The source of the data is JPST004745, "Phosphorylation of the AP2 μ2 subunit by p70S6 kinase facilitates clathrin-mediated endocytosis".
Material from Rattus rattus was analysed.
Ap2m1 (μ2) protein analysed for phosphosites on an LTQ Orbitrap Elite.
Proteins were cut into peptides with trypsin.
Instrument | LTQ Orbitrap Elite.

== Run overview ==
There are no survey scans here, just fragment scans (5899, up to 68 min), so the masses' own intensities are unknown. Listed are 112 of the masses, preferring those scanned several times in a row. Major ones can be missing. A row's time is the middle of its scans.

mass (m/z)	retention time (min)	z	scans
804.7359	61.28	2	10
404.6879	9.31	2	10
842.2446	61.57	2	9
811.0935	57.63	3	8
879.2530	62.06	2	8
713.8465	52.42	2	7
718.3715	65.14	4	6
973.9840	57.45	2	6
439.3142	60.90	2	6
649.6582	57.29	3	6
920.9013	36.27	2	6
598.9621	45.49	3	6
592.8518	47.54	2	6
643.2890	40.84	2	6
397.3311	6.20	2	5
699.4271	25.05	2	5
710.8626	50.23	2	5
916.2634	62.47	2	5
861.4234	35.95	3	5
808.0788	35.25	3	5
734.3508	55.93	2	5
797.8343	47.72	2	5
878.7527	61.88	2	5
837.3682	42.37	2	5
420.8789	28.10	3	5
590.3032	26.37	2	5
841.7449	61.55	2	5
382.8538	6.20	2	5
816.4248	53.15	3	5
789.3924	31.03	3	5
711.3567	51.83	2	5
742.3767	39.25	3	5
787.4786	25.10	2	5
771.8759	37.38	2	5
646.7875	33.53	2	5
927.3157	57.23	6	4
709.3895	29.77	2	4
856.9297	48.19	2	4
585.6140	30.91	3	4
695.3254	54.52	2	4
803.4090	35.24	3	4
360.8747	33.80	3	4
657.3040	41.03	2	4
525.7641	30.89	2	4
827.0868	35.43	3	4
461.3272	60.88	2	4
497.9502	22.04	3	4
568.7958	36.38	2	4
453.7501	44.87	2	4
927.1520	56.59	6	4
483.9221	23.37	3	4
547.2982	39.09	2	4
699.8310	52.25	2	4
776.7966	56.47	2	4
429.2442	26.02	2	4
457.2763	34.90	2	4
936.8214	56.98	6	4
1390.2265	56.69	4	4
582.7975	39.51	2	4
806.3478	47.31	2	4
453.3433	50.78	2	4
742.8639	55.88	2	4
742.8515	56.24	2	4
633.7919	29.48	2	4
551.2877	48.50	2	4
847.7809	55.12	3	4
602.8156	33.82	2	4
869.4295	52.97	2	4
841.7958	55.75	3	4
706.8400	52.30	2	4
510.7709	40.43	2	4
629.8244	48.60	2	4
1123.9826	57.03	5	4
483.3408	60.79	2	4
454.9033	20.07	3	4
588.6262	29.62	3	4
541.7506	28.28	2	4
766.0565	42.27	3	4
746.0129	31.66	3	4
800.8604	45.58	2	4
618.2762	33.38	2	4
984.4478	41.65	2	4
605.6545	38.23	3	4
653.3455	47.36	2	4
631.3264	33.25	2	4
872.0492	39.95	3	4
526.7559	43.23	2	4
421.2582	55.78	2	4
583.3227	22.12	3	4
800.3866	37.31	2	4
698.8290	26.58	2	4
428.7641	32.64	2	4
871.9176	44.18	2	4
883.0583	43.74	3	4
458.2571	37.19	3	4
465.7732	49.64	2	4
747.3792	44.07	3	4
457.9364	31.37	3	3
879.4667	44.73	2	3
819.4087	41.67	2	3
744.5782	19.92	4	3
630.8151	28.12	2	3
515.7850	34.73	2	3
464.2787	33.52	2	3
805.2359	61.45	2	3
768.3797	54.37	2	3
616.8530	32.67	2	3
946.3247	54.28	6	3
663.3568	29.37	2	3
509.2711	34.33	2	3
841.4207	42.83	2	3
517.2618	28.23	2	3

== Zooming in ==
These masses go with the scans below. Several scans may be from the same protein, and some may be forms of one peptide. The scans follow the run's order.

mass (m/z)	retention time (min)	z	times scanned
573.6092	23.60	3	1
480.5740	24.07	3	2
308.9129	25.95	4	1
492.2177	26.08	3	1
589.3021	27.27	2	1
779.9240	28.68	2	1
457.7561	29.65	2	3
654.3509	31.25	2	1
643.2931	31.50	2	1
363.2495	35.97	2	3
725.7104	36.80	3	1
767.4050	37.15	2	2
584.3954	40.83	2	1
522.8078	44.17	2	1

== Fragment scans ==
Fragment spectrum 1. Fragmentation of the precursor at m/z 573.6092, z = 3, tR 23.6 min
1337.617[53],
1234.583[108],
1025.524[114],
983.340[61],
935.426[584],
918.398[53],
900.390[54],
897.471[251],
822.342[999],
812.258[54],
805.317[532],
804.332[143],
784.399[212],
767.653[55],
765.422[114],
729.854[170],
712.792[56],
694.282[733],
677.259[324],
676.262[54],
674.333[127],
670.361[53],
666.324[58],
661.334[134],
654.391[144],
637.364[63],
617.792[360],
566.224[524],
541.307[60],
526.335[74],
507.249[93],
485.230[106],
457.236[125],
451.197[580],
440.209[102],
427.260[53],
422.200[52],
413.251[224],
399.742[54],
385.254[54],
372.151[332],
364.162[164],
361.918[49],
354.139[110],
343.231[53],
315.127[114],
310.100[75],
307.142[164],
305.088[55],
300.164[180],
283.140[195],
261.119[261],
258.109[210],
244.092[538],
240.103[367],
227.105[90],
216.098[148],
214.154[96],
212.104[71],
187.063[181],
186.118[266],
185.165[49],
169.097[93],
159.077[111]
Putative IDs:
#1 GGEQINK[Carbamidomethyl]IQQDSGC[Carbamidomethyl]K (75%)
#2 anything else (25%)
Peak identities:
1337.617[53] "unassigned",
1234.583[108] "y(10)",
1025.524[114] "b(9)",
983.340[61] "unassigned",
935.426[584] "y(8)",
918.398[53] "y(8)-NH3",
900.390[54] "unassigned",
897.471[251] "b(8)",
822.342[999] "y(7)",
812.258[54] "unassigned",
805.317[532] "y(7)-NH3",
804.332[143] "y(7)-H2O",
784.399[212] "b(7)",
767.653[55] "unassigned",
765.422[114] "unassigned",
729.854[170] "y(12)-NH3++",
712.792[56] "unassigned",
694.282[733] "y(6)",
677.259[324] "y(6)-NH3",
676.262[54] "y(6)-H2O",
674.333[127] "y(11)++",
670.361[53] "unassigned",
666.324[58] "unassigned",
661.334[134] "unassigned",
654.391[144] "unassigned",
637.364[63] "unassigned",
617.792[360] "y(10)++",
566.224[524] "y(5)",
541.307[60] "internal QINK[Carbamidomethyl]",
526.335[74] "internal INK[Carbamidomethyl]I",
507.249[93] "unassigned",
485.230[106] "b(5)",
457.236[125] "unassigned",
451.197[580] "y(4)",
440.209[102] "unassigned",
427.260[53] "unassigned",
422.200[52] "unassigned",
413.251[224] "internal INK[Carbamidomethyl]",
399.742[54] "unassigned",
385.254[54] "unassigned",
372.151[332] "b(4)",
364.162[164] "y(3)",
361.918[49] "unassigned",
354.139[110] "b(4)-H2O",
343.231[53] "unassigned",
315.127[114] "internal GEQ",
310.100[75] "unassigned",
307.142[164] "y(2)",
305.088[55] "internal SGC[Carbamidomethyl]",
300.164[180] "internal NK[Carbamidomethyl]",
283.140[195] "unassigned",
261.119[261] "unassigned",
258.109[210] "internal EQ",
244.092[538] "b(3)",
240.103[367] "unassigned",
227.105[90] "unassigned",
216.098[148] "a(3)",
214.154[96] "unassigned",
212.104[71] "unassigned",
187.063[181] "unassigned",
186.118[266] "unassigned",
185.165[49] "unassigned",
169.097[93] "unassigned",
159.077[111] "unassigned"

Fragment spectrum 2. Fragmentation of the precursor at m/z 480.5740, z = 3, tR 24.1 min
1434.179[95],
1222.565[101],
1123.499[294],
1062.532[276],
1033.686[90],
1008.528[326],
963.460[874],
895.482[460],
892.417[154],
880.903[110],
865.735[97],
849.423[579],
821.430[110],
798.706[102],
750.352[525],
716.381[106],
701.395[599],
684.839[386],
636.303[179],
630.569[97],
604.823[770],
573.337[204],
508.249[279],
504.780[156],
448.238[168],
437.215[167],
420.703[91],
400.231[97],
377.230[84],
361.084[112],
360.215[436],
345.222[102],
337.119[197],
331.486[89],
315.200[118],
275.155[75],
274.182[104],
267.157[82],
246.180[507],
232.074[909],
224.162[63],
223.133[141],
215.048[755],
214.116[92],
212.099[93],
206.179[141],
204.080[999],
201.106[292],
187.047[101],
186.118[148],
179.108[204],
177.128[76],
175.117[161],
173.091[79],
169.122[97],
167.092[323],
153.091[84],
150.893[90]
Putative IDs:
#1 AC[Carbamidomethyl]AELH[Carbamidomethyl]QNVNVK (90%)
Peak identities:
1434.179[95] "unassigned",
1222.565[101] "unassigned",
1123.499[294] "unassigned",
1062.532[276] "unassigned",
1033.686[90] "unassigned",
1008.528[326] "unassigned",
963.460[874] "unassigned",
895.482[460] "y(7)",
892.417[154] "unassigned",
880.903[110] "unassigned",
865.735[97] "unassigned",
849.423[579] "unassigned",
821.430[110] "unassigned",
798.706[102] "unassigned",
750.352[525] "unassigned",
716.381[106] "unassigned",
701.395[599] "y(6)",
684.839[386] "y(11)++",
636.303[179] "unassigned",
630.569[97] "unassigned",
604.823[770] "y(10)++",
573.337[204] "y(5)",
508.249[279] "internal AELH[Carbamidomethyl]",
504.780[156] "y(8)++",
448.238[168] "y(7)++",
437.215[167] "internal ELH[Carbamidomethyl]",
420.703[91] "unassigned",
400.231[97] "unassigned",
377.230[84] "unassigned",
361.084[112] "unassigned",
360.215[436] "unassigned",
345.222[102] "unassigned",
337.119[197] "unassigned",
331.486[89] "unassigned",
315.200[118] "unassigned",
275.155[75] "unassigned",
274.182[104] "unassigned",
267.157[82] "unassigned",
246.180[507] "y(2)",
232.074[909] "b(2)",
224.162[63] "unassigned",
223.133[141] "unassigned",
215.048[755] "unassigned",
214.116[92] "unassigned",
212.099[93] "unassigned",
206.179[141] "unassigned",
204.080[999] "a(2)",
201.106[292] "unassigned",
187.047[101] "unassigned",
186.118[148] "unassigned",
179.108[204] "unassigned",
177.128[76] "unassigned",
175.117[161] "unassigned",
173.091[79] "unassigned",
169.122[97] "unassigned",
167.092[323] "unassigned",
153.091[84] "unassigned",
150.893[90] "unassigned"

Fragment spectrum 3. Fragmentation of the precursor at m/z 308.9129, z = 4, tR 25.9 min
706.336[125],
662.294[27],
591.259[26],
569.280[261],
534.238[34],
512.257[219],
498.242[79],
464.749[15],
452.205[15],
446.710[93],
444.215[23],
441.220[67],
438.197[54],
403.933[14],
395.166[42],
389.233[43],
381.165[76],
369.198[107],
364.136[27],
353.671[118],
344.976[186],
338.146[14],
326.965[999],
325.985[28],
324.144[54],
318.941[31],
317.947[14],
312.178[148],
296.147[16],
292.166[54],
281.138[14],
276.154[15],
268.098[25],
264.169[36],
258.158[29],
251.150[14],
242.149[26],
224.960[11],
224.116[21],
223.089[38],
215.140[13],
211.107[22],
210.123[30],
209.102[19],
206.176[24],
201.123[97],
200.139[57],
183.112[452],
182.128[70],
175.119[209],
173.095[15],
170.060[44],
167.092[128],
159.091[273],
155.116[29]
Putative IDs:
#1 IQVWH[Carbamidomethyl]AEHR (50%)
#2 IQVWHAEH[Carbamidomethyl]R (15%)
#3 IQVWHAE[Carbamidomethyl]HR (5%)
#4 anything else (30%)
Peak identities, assuming the first:
706.336[125] "y(5)",
662.294[27] "unassigned",
591.259[26] "unassigned",
569.280[261] "unassigned",
534.238[34] "unassigned",
512.257[219] "y(4)",
498.242[79] "unassigned",
464.749[15] "unassigned",
452.205[15] "internal WH[Carbamidomethyl]A",
446.710[93] "y(6)++",
444.215[23] "unassigned",
441.220[67] "y(3)",
438.197[54] "y(6)-NH3++",
403.933[14] "unassigned",
395.166[42] "internal H[Carbamidomethyl]AE",
389.233[43] "unassigned",
381.165[76] "unassigned",
369.198[107] "unassigned",
364.136[27] "unassigned",
353.671[118] "y(5)++",
344.976[186] "unassigned",
338.146[14] "internal AEH",
326.965[999] "unassigned",
325.985[28] "unassigned",
324.144[54] "unassigned",
318.941[31] "unassigned",
317.947[14] "unassigned",
312.178[148] "y(2)",
296.147[16] "unassigned",
292.166[54] "unassigned",
281.138[14] "unassigned",
276.154[15] "unassigned",
268.098[25] "unassigned",
264.169[36] "unassigned",
258.158[29] "unassigned",
251.150[14] "unassigned",
242.149[26] "b(2)",
224.960[11] "unassigned",
224.116[21] "unassigned",
223.089[38] "unassigned",
215.140[13] "unassigned",
211.107[22] "unassigned",
210.123[30] "unassigned",
209.102[19] "unassigned",
206.176[24] "unassigned",
201.123[97] "unassigned",
200.139[57] "unassigned",
183.112[452] "unassigned",
182.128[70] "unassigned",
175.119[209] "y(1)",
173.095[15] "unassigned",
170.060[44] "unassigned",
167.092[128] "unassigned",
159.091[273] "imm(W)",
155.116[29] "unassigned"

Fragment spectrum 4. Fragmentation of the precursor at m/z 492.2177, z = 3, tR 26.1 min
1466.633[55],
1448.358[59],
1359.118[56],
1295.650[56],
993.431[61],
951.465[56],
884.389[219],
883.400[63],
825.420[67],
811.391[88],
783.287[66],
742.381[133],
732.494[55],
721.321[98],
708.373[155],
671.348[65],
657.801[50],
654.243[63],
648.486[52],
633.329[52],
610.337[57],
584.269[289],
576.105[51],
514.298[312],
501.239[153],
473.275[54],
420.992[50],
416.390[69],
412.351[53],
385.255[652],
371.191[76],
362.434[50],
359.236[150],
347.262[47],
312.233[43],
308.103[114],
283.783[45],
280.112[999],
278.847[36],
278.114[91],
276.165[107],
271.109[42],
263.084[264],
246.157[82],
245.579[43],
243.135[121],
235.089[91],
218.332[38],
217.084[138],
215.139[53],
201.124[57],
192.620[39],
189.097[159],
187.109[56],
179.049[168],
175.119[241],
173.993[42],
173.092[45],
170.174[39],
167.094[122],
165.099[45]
Putative IDs:
#1 C[Carbamidomethyl]FSEENH[Carbamidomethyl]EPLR (75%)
#2 anything else (25%)
Peak identities:
1466.633[55] "unassigned",
1448.358[59] "unassigned",
1359.118[56] "unassigned",
1295.650[56] "unassigned",
993.431[61] "unassigned",
951.465[56] "y(7)",
884.389[219] "unassigned",
883.400[63] "unassigned",
825.420[67] "unassigned",
811.391[88] "unassigned",
783.287[66] "unassigned",
742.381[133] "unassigned",
732.494[55] "unassigned",
721.321[98] "unassigned",
708.373[155] "y(5)",
671.348[65] "unassigned",
657.801[50] "y(10)++",
654.243[63] "unassigned",
648.486[52] "unassigned",
633.329[52] "unassigned",
610.337[57] "unassigned",
584.269[289] "y(9)++",
576.105[51] "unassigned",
514.298[312] "y(4)",
501.239[153] "unassigned",
473.275[54] "unassigned",
420.992[50] "unassigned",
416.390[69] "unassigned",
412.351[53] "unassigned",
385.255[652] "y(3)",
371.191[76] "unassigned",
362.434[50] "unassigned",
359.236[150] "unassigned",
347.262[47] "unassigned",
312.233[43] "unassigned",
308.103[114] "b(2)",
283.783[45] "unassigned",
280.112[999] "a(2)",
278.847[36] "unassigned",
278.114[91] "unassigned",
276.165[107] "unassigned",
271.109[42] "unassigned",
263.084[264] "unassigned",
246.157[82] "unassigned",
245.579[43] "unassigned",
243.135[121] "unassigned",
235.089[91] "unassigned",
218.332[38] "unassigned",
217.084[138] "unassigned",
215.139[53] "unassigned",
201.124[57] "unassigned",
192.620[39] "unassigned",
189.097[159] "unassigned",
187.109[56] "unassigned",
179.049[168] "unassigned",
175.119[241] "y(1)",
173.993[42] "unassigned",
173.092[45] "unassigned",
170.174[39] "unassigned",
167.094[122] "unassigned",
165.099[45] "unassigned"

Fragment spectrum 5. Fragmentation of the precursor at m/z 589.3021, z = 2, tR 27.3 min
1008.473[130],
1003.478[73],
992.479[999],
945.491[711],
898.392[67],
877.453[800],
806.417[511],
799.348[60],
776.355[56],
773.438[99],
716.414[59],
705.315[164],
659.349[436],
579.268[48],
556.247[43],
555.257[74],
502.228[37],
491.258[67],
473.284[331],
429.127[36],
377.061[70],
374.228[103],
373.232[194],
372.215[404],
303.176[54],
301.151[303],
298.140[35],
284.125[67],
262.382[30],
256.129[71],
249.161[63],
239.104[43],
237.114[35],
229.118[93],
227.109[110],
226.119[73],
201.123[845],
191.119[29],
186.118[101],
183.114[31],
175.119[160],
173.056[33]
Putative IDs:
#1 K[Carbamidomethyl]DAFADAVQR (75%)
#2 [Carbamidomethyl]-KDAFADAVQR (15%)
Peak identities, assuming the first:
1008.473[130] "unassigned",
1003.478[73] "b(9)",
992.479[999] "y(9)",
945.491[711] "unassigned",
898.392[67] "unassigned",
877.453[800] "y(8)",
806.417[511] "y(7)",
799.348[60] "unassigned",
776.355[56] "b(7)",
773.438[99] "unassigned",
716.414[59] "unassigned",
705.315[164] "b(6)",
659.349[436] "y(6)",
579.268[48] "unassigned",
556.247[43] "unassigned",
555.257[74] "unassigned",
502.228[37] "b(4)-NH3",
491.258[67] "unassigned",
473.284[331] "y(4)",
429.127[36] "unassigned",
377.061[70] "unassigned",
374.228[103] "unassigned",
373.232[194] "unassigned",
372.215[404] "unassigned",
303.176[54] "y(2)",
301.151[303] "b(2)",
298.140[35] "unassigned",
284.125[67] "b(2)-NH3",
262.382[30] "unassigned",
256.129[71] "unassigned",
249.161[63] "unassigned",
239.104[43] "unassigned",
237.114[35] "unassigned",
229.118[93] "unassigned",
227.109[110] "unassigned",
226.119[73] "unassigned",
201.123[845] "unassigned",
191.119[29] "unassigned",
186.118[101] "unassigned",
183.114[31] "unassigned",
175.119[160] "y(1)",
173.056[33] "unassigned"

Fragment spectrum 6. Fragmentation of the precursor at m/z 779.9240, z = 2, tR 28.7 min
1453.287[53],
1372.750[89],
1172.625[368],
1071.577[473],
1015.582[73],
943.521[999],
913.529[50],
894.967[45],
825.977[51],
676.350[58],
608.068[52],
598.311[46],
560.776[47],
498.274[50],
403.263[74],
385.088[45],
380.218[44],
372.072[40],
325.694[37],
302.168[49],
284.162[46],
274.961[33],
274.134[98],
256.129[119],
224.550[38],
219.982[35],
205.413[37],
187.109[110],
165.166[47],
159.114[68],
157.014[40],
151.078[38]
Putative IDs:
#1 SVSLTGAPESVQK[Carbamidomethyl]AK (35%)
#2 anything else (65%)
Peak identities:
1453.287[53] "unassigned",
1372.750[89] "y(13)",
1172.625[368] "y(11)",
1071.577[473] "y(10)",
1015.582[73] "unassigned",
943.521[999] "y(8)",
913.529[50] "unassigned",
894.967[45] "unassigned",
825.977[51] "unassigned",
676.350[58] "unassigned",
608.068[52] "unassigned",
598.311[46] "b(7)-H2O",
560.776[47] "unassigned",
498.274[50] "unassigned",
403.263[74] "y(3)",
385.088[45] "unassigned",
380.218[44] "unassigned",
372.072[40] "unassigned",
325.694[37] "unassigned",
302.168[49] "internal SLT",
284.162[46] "internal SLT-H2O",
274.961[33] "unassigned",
274.134[98] "unassigned",
256.129[119] "b(3)-H2O",
224.550[38] "unassigned",
219.982[35] "unassigned",
205.413[37] "unassigned",
187.109[110] "b(2)",
165.166[47] "unassigned",
159.114[68] "a(2)",
157.014[40] "unassigned",
151.078[38] "unassigned"

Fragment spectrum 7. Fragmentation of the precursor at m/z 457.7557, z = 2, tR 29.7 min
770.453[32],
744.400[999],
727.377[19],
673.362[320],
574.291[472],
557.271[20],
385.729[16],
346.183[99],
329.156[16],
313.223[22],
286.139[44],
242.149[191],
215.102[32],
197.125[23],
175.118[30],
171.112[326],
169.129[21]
Putative IDs:
#1 VAAVPASGSR (85%)
#2 anything else (15%)
Peak identities:
770.453[32] "unassigned",
744.400[999] "y(8)",
727.377[19] "y(8)-NH3",
673.362[320] "y(7)",
574.291[472] "y(6)",
557.271[20] "y(6)-NH3",
385.729[16] "unassigned",
346.183[99] "unassigned",
329.156[16] "unassigned",
313.223[22] "unassigned",
286.139[44] "unassigned",
242.149[191] "b(3)",
215.102[32] "unassigned",
197.125[23] "unassigned",
175.118[30] "y(1)",
171.112[326] "b(2)",
169.129[21] "unassigned"

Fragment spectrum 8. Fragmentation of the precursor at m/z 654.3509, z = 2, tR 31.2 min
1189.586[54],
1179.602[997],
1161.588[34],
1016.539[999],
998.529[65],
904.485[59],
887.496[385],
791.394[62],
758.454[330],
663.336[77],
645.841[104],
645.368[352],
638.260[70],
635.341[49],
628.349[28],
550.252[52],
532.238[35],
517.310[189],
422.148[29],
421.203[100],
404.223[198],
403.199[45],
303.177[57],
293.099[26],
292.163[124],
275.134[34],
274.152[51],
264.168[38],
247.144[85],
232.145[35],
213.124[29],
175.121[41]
Putative IDs:
#1 KYEELQITAGR (99%)
Peak identities:
1189.586[54] "unassigned",
1179.602[997] "y(10)",
1161.588[34] "y(10)-H2O",
1016.539[999] "y(9)",
998.529[65] "y(9)-H2O",
904.485[59] "b(7)",
887.496[385] "y(8)",
791.394[62] "b(6)",
758.454[330] "y(7)",
663.336[77] "b(5)",
645.841[104] "precursor-NH3++",
645.368[352] "y(6)",
638.260[70] "unassigned",
635.341[49] "a(5)",
628.349[28] "y(6)-NH3",
550.252[52] "b(4)",
532.238[35] "b(4)-H2O",
517.310[189] "y(5)",
422.148[29] "unassigned",
421.203[100] "unassigned",
404.223[198] "y(4)",
403.199[45] "b(3)-H2O",
303.177[57] "y(3)",
293.099[26] "unassigned",
292.163[124] "b(2)",
275.134[34] "unassigned",
274.152[51] "b(2)-H2O",
264.168[38] "a(2)",
247.144[85] "unassigned",
232.145[35] "unassigned",
213.124[29] "unassigned",
175.121[41] "y(1)"

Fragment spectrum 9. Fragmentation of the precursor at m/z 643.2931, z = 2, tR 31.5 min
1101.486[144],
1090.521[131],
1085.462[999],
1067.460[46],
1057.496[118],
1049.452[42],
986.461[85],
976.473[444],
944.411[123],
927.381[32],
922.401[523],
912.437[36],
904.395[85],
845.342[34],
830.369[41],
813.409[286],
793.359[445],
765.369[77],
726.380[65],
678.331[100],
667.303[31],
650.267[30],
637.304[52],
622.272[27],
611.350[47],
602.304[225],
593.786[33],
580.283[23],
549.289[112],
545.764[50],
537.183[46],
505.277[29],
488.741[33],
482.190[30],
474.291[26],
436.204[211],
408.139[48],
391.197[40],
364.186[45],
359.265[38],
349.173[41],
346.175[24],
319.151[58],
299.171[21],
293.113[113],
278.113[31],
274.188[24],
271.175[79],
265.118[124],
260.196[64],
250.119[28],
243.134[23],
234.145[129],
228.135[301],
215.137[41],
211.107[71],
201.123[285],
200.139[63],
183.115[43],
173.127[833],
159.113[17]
Putative IDs:
#1 SLYEDELSDSK (99%)
Peak identities:
1101.486[144] "unassigned",
1090.521[131] "unassigned",
1085.462[999] "y(9)",
1067.460[46] "y(9)-H2O",
1057.496[118] "unassigned",
1049.452[42] "unassigned",
986.461[85] "unassigned",
976.473[444] "unassigned",
944.411[123] "unassigned",
927.381[32] "unassigned",
922.401[523] "y(8)",
912.437[36] "unassigned",
904.395[85] "y(8)-H2O",
845.342[34] "unassigned",
830.369[41] "unassigned",
813.409[286] "unassigned",
793.359[445] "y(7)",
765.369[77] "unassigned",
726.380[65] "unassigned",
678.331[100] "y(6)",
667.303[31] "unassigned",
650.267[30] "unassigned",
637.304[52] "unassigned",
622.272[27] "unassigned",
611.350[47] "unassigned",
602.304[225] "unassigned",
593.786[33] "unassigned",
580.283[23] "unassigned",
549.289[112] "y(5)",
545.764[50] "unassigned",
537.183[46] "internal YEDE",
505.277[29] "unassigned",
488.741[33] "unassigned",
482.190[30] "unassigned",
474.291[26] "unassigned",
436.204[211] "y(4)",
408.139[48] "internal YED",
391.197[40] "unassigned",
364.186[45] "b(3)",
359.265[38] "unassigned",
349.173[41] "y(3)",
346.175[24] "b(3)-H2O",
319.151[58] "unassigned",
299.171[21] "unassigned",
293.113[113] "internal YE",
278.113[31] "unassigned",
274.188[24] "unassigned",
271.175[79] "unassigned",
265.118[124] "internal YE-CO",
260.196[64] "unassigned",
250.119[28] "unassigned",
243.134[23] "internal EL",
234.145[129] "y(2)",
228.135[301] "unassigned",
215.137[41] "internal EL-CO",
211.107[71] "unassigned",
201.123[285] "b(2)",
200.139[63] "unassigned",
183.115[43] "b(2)-H2O",
173.127[833] "a(2)",
159.113[17] "unassigned"

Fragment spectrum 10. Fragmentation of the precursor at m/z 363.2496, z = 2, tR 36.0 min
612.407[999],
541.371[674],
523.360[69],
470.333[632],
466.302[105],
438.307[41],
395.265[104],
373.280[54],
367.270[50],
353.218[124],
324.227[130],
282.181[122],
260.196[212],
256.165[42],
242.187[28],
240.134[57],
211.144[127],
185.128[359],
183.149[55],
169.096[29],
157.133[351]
Putative IDs:
#1 IAPALLK (95%)
Peak identities:
612.407[999] "y(6)",
541.371[674] "y(5)",
523.360[69] "unassigned",
470.333[632] "unassigned",
466.302[105] "b(5)",
438.307[41] "a(5)",
395.265[104] "internal PALL",
373.280[54] "y(3)",
367.270[50] "unassigned",
353.218[124] "b(4)",
324.227[130] "unassigned",
282.181[122] "b(3)",
260.196[212] "y(2)",
256.165[42] "unassigned",
242.187[28] "y(2)-H2O",
240.134[57] "internal APA",
211.144[127] "unassigned",
185.128[359] "b(2)",
183.149[55] "unassigned",
169.096[29] "internal AP",
157.133[351] "a(2)"

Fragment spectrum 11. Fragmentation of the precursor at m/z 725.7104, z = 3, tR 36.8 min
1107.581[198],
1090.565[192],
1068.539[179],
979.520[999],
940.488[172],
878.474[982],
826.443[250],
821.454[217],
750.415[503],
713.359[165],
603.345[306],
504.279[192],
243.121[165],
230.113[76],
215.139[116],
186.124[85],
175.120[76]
Putative IDs:
#1 GGENVK[Carbamidomethyl]AINQQTGAFVEISR (40%)
#2 [Carbamidomethyl]-GGENVKAINQQTGAFVEISR (20%)
#3 GGE[Carbamidomethyl]NVKAINQQTGAFVEISR (10%)
#4 anything else (30%)
Peak identities, assuming the first:
1107.581[198] "y(10)",
1090.565[192] "y(10)-NH3",
1068.539[179] "b(10)",
979.520[999] "y(9)",
940.488[172] "b(9)",
878.474[982] "y(8)",
826.443[250] "b(8)",
821.454[217] "y(7)",
750.415[503] "y(6)",
713.359[165] "b(7)",
603.345[306] "y(5)",
504.279[192] "y(4)",
243.121[165] "unassigned",
230.113[76] "internal QT",
215.139[116] "unassigned",
186.124[85] "unassigned",
175.120[76] "y(1)"

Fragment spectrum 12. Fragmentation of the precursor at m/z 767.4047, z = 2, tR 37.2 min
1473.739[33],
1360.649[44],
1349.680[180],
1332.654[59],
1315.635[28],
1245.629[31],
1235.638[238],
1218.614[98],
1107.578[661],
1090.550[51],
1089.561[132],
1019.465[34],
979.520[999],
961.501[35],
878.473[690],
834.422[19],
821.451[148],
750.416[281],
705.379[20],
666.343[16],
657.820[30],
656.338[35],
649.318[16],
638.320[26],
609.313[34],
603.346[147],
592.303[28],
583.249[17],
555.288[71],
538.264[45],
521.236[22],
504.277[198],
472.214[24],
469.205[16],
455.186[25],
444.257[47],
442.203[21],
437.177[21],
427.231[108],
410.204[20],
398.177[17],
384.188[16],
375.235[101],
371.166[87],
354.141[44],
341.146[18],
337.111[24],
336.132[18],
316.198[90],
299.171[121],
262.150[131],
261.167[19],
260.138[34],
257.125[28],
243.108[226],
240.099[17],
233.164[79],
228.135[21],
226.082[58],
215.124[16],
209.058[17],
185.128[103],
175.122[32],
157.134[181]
Putative IDs:
#1 AINQQTGAFVEISR (99%)
Peak identities:
1473.739[33] "unassigned",
1360.649[44] "unassigned",
1349.680[180] "y(12)",
1332.654[59] "y(12)-NH3",
1315.635[28] "unassigned",
1245.629[31] "unassigned",
1235.638[238] "y(11)",
1218.614[98] "y(11)-NH3",
1107.578[661] "y(10)",
1090.550[51] "y(10)-NH3",
1089.561[132] "y(10)-H2O",
1019.465[34] "unassigned",
979.520[999] "y(9)",
961.501[35] "y(9)-H2O",
878.473[690] "y(8)",
834.422[19] "unassigned",
821.451[148] "y(7)",
750.416[281] "y(6)",
705.379[20] "unassigned",
666.343[16] "y(12)-H2O++",
657.820[30] "unassigned",
656.338[35] "b(6)",
649.318[16] "unassigned",
638.320[26] "b(6)-H2O",
609.313[34] "y(11)-H2O++",
603.346[147] "y(5)",
592.303[28] "unassigned",
583.249[17] "unassigned",
555.288[71] "b(5)",
538.264[45] "b(5)-NH3",
521.236[22] "unassigned",
504.277[198] "y(4)",
472.214[24] "internal NQQT",
469.205[16] "unassigned",
455.186[25] "unassigned",
444.257[47] "unassigned",
442.203[21] "unassigned",
437.177[21] "unassigned",
427.231[108] "b(4)",
410.204[20] "b(4)-NH3",
398.177[17] "unassigned",
384.188[16] "unassigned",
375.235[101] "y(3)",
371.166[87] "internal NQQ",
354.141[44] "unassigned",
341.146[18] "unassigned",
337.111[24] "unassigned",
336.132[18] "unassigned",
316.198[90] "unassigned",
299.171[121] "b(3)",
262.150[131] "y(2)",
261.167[19] "unassigned",
260.138[34] "unassigned",
257.125[28] "internal QQ",
243.108[226] "internal NQ",
240.099[17] "unassigned",
233.164[79] "unassigned",
228.135[21] "internal IN",
226.082[58] "unassigned",
215.124[16] "unassigned",
209.058[17] "unassigned",
185.128[103] "b(2)",
175.122[32] "y(1)",
157.134[181] "a(2)"

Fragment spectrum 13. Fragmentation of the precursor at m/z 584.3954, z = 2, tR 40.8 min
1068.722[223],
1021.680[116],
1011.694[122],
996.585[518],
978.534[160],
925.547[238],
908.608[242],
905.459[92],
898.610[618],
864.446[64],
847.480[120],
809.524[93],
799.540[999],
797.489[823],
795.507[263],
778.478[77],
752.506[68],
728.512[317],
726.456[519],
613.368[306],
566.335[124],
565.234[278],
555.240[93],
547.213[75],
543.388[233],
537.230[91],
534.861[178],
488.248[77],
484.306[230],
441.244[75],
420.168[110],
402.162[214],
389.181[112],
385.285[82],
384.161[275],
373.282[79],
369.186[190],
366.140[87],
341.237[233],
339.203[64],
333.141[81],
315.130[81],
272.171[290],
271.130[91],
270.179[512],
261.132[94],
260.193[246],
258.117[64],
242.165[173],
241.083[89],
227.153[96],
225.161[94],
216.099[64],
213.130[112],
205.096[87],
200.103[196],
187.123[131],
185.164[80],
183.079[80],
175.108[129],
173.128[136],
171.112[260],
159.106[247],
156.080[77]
Putative IDs:
#1 VGLVAK[Carbamidomethyl]GLLLK (75%)
#2 anything else (25%)
Peak identities:
1068.722[223] "y(10)",
1021.680[116] "b(10)",
1011.694[122] "y(9)",
996.585[518] "unassigned",
978.534[160] "unassigned",
925.547[238] "unassigned",
908.608[242] "unassigned",
905.459[92] "unassigned",
898.610[618] "y(8)",
864.446[64] "unassigned",
847.480[120] "unassigned",
809.524[93] "unassigned",
799.540[999] "y(7)",
797.489[823] "unassigned",
795.507[263] "b(8)",
778.478[77] "b(8)-NH3",
752.506[68] "unassigned",
728.512[317] "unassigned",
726.456[519] "unassigned",
613.368[306] "unassigned",
566.335[124] "unassigned",
565.234[278] "unassigned",
555.240[93] "unassigned",
547.213[75] "unassigned",
543.388[233] "y(5)",
537.230[91] "unassigned",
534.861[178] "y(10)++",
488.248[77] "unassigned",
484.306[230] "unassigned",
441.244[75] "unassigned",
420.168[110] "unassigned",
402.162[214] "unassigned",
389.181[112] "unassigned",
385.285[82] "unassigned",
384.161[275] "unassigned",
373.282[79] "y(3)",
369.186[190] "unassigned",
366.140[87] "unassigned",
341.237[233] "unassigned",
339.203[64] "unassigned",
333.141[81] "unassigned",
315.130[81] "unassigned",
272.171[290] "unassigned",
271.130[91] "unassigned",
270.179[512] "b(3)",
261.132[94] "unassigned",
260.193[246] "unassigned",
258.117[64] "unassigned",
242.165[173] "unassigned",
241.083[89] "unassigned",
227.153[96] "unassigned",
225.161[94] "unassigned",
216.099[64] "unassigned",
213.130[112] "unassigned",
205.096[87] "unassigned",
200.103[196] "unassigned",
187.123[131] "unassigned",
185.164[80] "unassigned",
183.079[80] "unassigned",
175.108[129] "unassigned",
173.128[136] "unassigned",
171.112[260] "unassigned",
159.106[247] "unassigned",
156.080[77] "unassigned"

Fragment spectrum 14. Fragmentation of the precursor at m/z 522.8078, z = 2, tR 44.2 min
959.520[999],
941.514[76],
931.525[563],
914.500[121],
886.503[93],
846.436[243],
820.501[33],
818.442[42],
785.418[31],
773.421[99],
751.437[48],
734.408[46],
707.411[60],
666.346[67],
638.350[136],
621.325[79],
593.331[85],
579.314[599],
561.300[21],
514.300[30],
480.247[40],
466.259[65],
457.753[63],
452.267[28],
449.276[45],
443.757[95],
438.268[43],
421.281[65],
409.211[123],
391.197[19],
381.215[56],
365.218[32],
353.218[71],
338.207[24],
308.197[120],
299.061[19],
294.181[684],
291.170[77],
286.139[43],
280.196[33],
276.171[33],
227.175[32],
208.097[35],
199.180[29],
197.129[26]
Putative IDs:
#1 IE[Dehydrated]LKGIDFK (90%)
Peak identities:
959.520[999] "unassigned",
941.514[76] "unassigned",
931.525[563] "y(8)",
914.500[121] "y(8)-NH3",
886.503[93] "unassigned",
846.436[243] "unassigned",
820.501[33] "y(7)",
818.442[42] "unassigned",
785.418[31] "unassigned",
773.421[99] "unassigned",
751.437[48] "b(7)",
734.408[46] "b(7)-NH3",
707.411[60] "y(6)",
666.346[67] "unassigned",
638.350[136] "unassigned",
621.325[79] "unassigned",
593.331[85] "unassigned",
579.314[599] "y(5)",
561.300[21] "y(5)-H2O",
514.300[30] "precursor-NH3++",
480.247[40] "unassigned",
466.259[65] "y(8)++",
457.753[63] "y(8)-NH3++",
452.267[28] "unassigned",
449.276[45] "b(4)-NH3",
443.757[95] "unassigned",
438.268[43] "unassigned",
421.281[65] "unassigned",
409.211[123] "y(3)",
391.197[19] "y(3)-H2O",
381.215[56] "unassigned",
365.218[32] "unassigned",
353.218[71] "internal E[Dehydrated]LK",
338.207[24] "b(3)",
308.197[120] "unassigned",
299.061[19] "unassigned",
294.181[684] "y(2)",
291.170[77] "unassigned",
286.139[43] "internal GID",
280.196[33] "unassigned",
276.171[33] "y(2)-H2O",
227.175[32] "unassigned",
208.097[35] "unassigned",
199.180[29] "unassigned",
197.129[26] "a(2)"

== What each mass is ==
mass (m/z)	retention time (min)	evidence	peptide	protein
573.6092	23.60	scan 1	GGEQINK[Carbamidomethyl]IQQDSGC[Carbamidomethyl]K (uncertain)	Khsrp, if the peptide is right
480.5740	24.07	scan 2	AC[Carbamidomethyl]AELH[Carbamidomethyl]QNVNVK	Vps35
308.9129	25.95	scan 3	IQVWH[Carbamidomethyl]AEHR (uncertain)	Ezr, if the peptide is right
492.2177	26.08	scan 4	C[Carbamidomethyl]FSEENH[Carbamidomethyl]EPLR (uncertain)	Vps35, if the peptide is right
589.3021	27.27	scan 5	K[Carbamidomethyl]DAFADAVQR (site uncertain)	Khsrp
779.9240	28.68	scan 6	SVSLTGAPESVQK[Carbamidomethyl]AK (only a guess)	Khsrp, if the peptide is right
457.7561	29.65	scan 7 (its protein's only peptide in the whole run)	VAAVPASGSR	Camk2b (rests on one peptide)
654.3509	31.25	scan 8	KYEELQITAGR	KRT1 of Homo sapiens (or a close relative), a contaminant
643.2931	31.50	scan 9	SLYEDELSDSK	Vps35
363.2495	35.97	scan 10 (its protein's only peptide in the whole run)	IAPALLK	RCG22569 (A6INY4) (rests on one peptide)
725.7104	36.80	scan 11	GGENVK[Carbamidomethyl]AINQQTGAFVEISR (only a guess)	Khsrp, if the peptide is right
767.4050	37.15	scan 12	AINQQTGAFVEISR	Khsrp
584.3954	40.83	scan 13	VGLVAK[Carbamidomethyl]GLLLK (uncertain)	Ilf3, if the peptide is right
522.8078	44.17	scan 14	IE[Dehydrated]LKGIDFK	GFP

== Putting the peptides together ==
- Scans 2 and 9: 2 peptides of Vacuolar protein sorting-associated protein 35 (Vps35, A0A8I6AI89, Rattus norvegicus). These scans cover residues 285-296 and 612-622 of its 796 residues. Scan 4 may belong here too.
- Scans 5 and 12: 2 peptides of Far upstream element-binding protein 2 (Khsrp, Q99PF5, Rattus norvegicus). These scans cover residues 72-81 and 450-463 of its 721 residues. Scans 1, 6 and 11 may belong here too.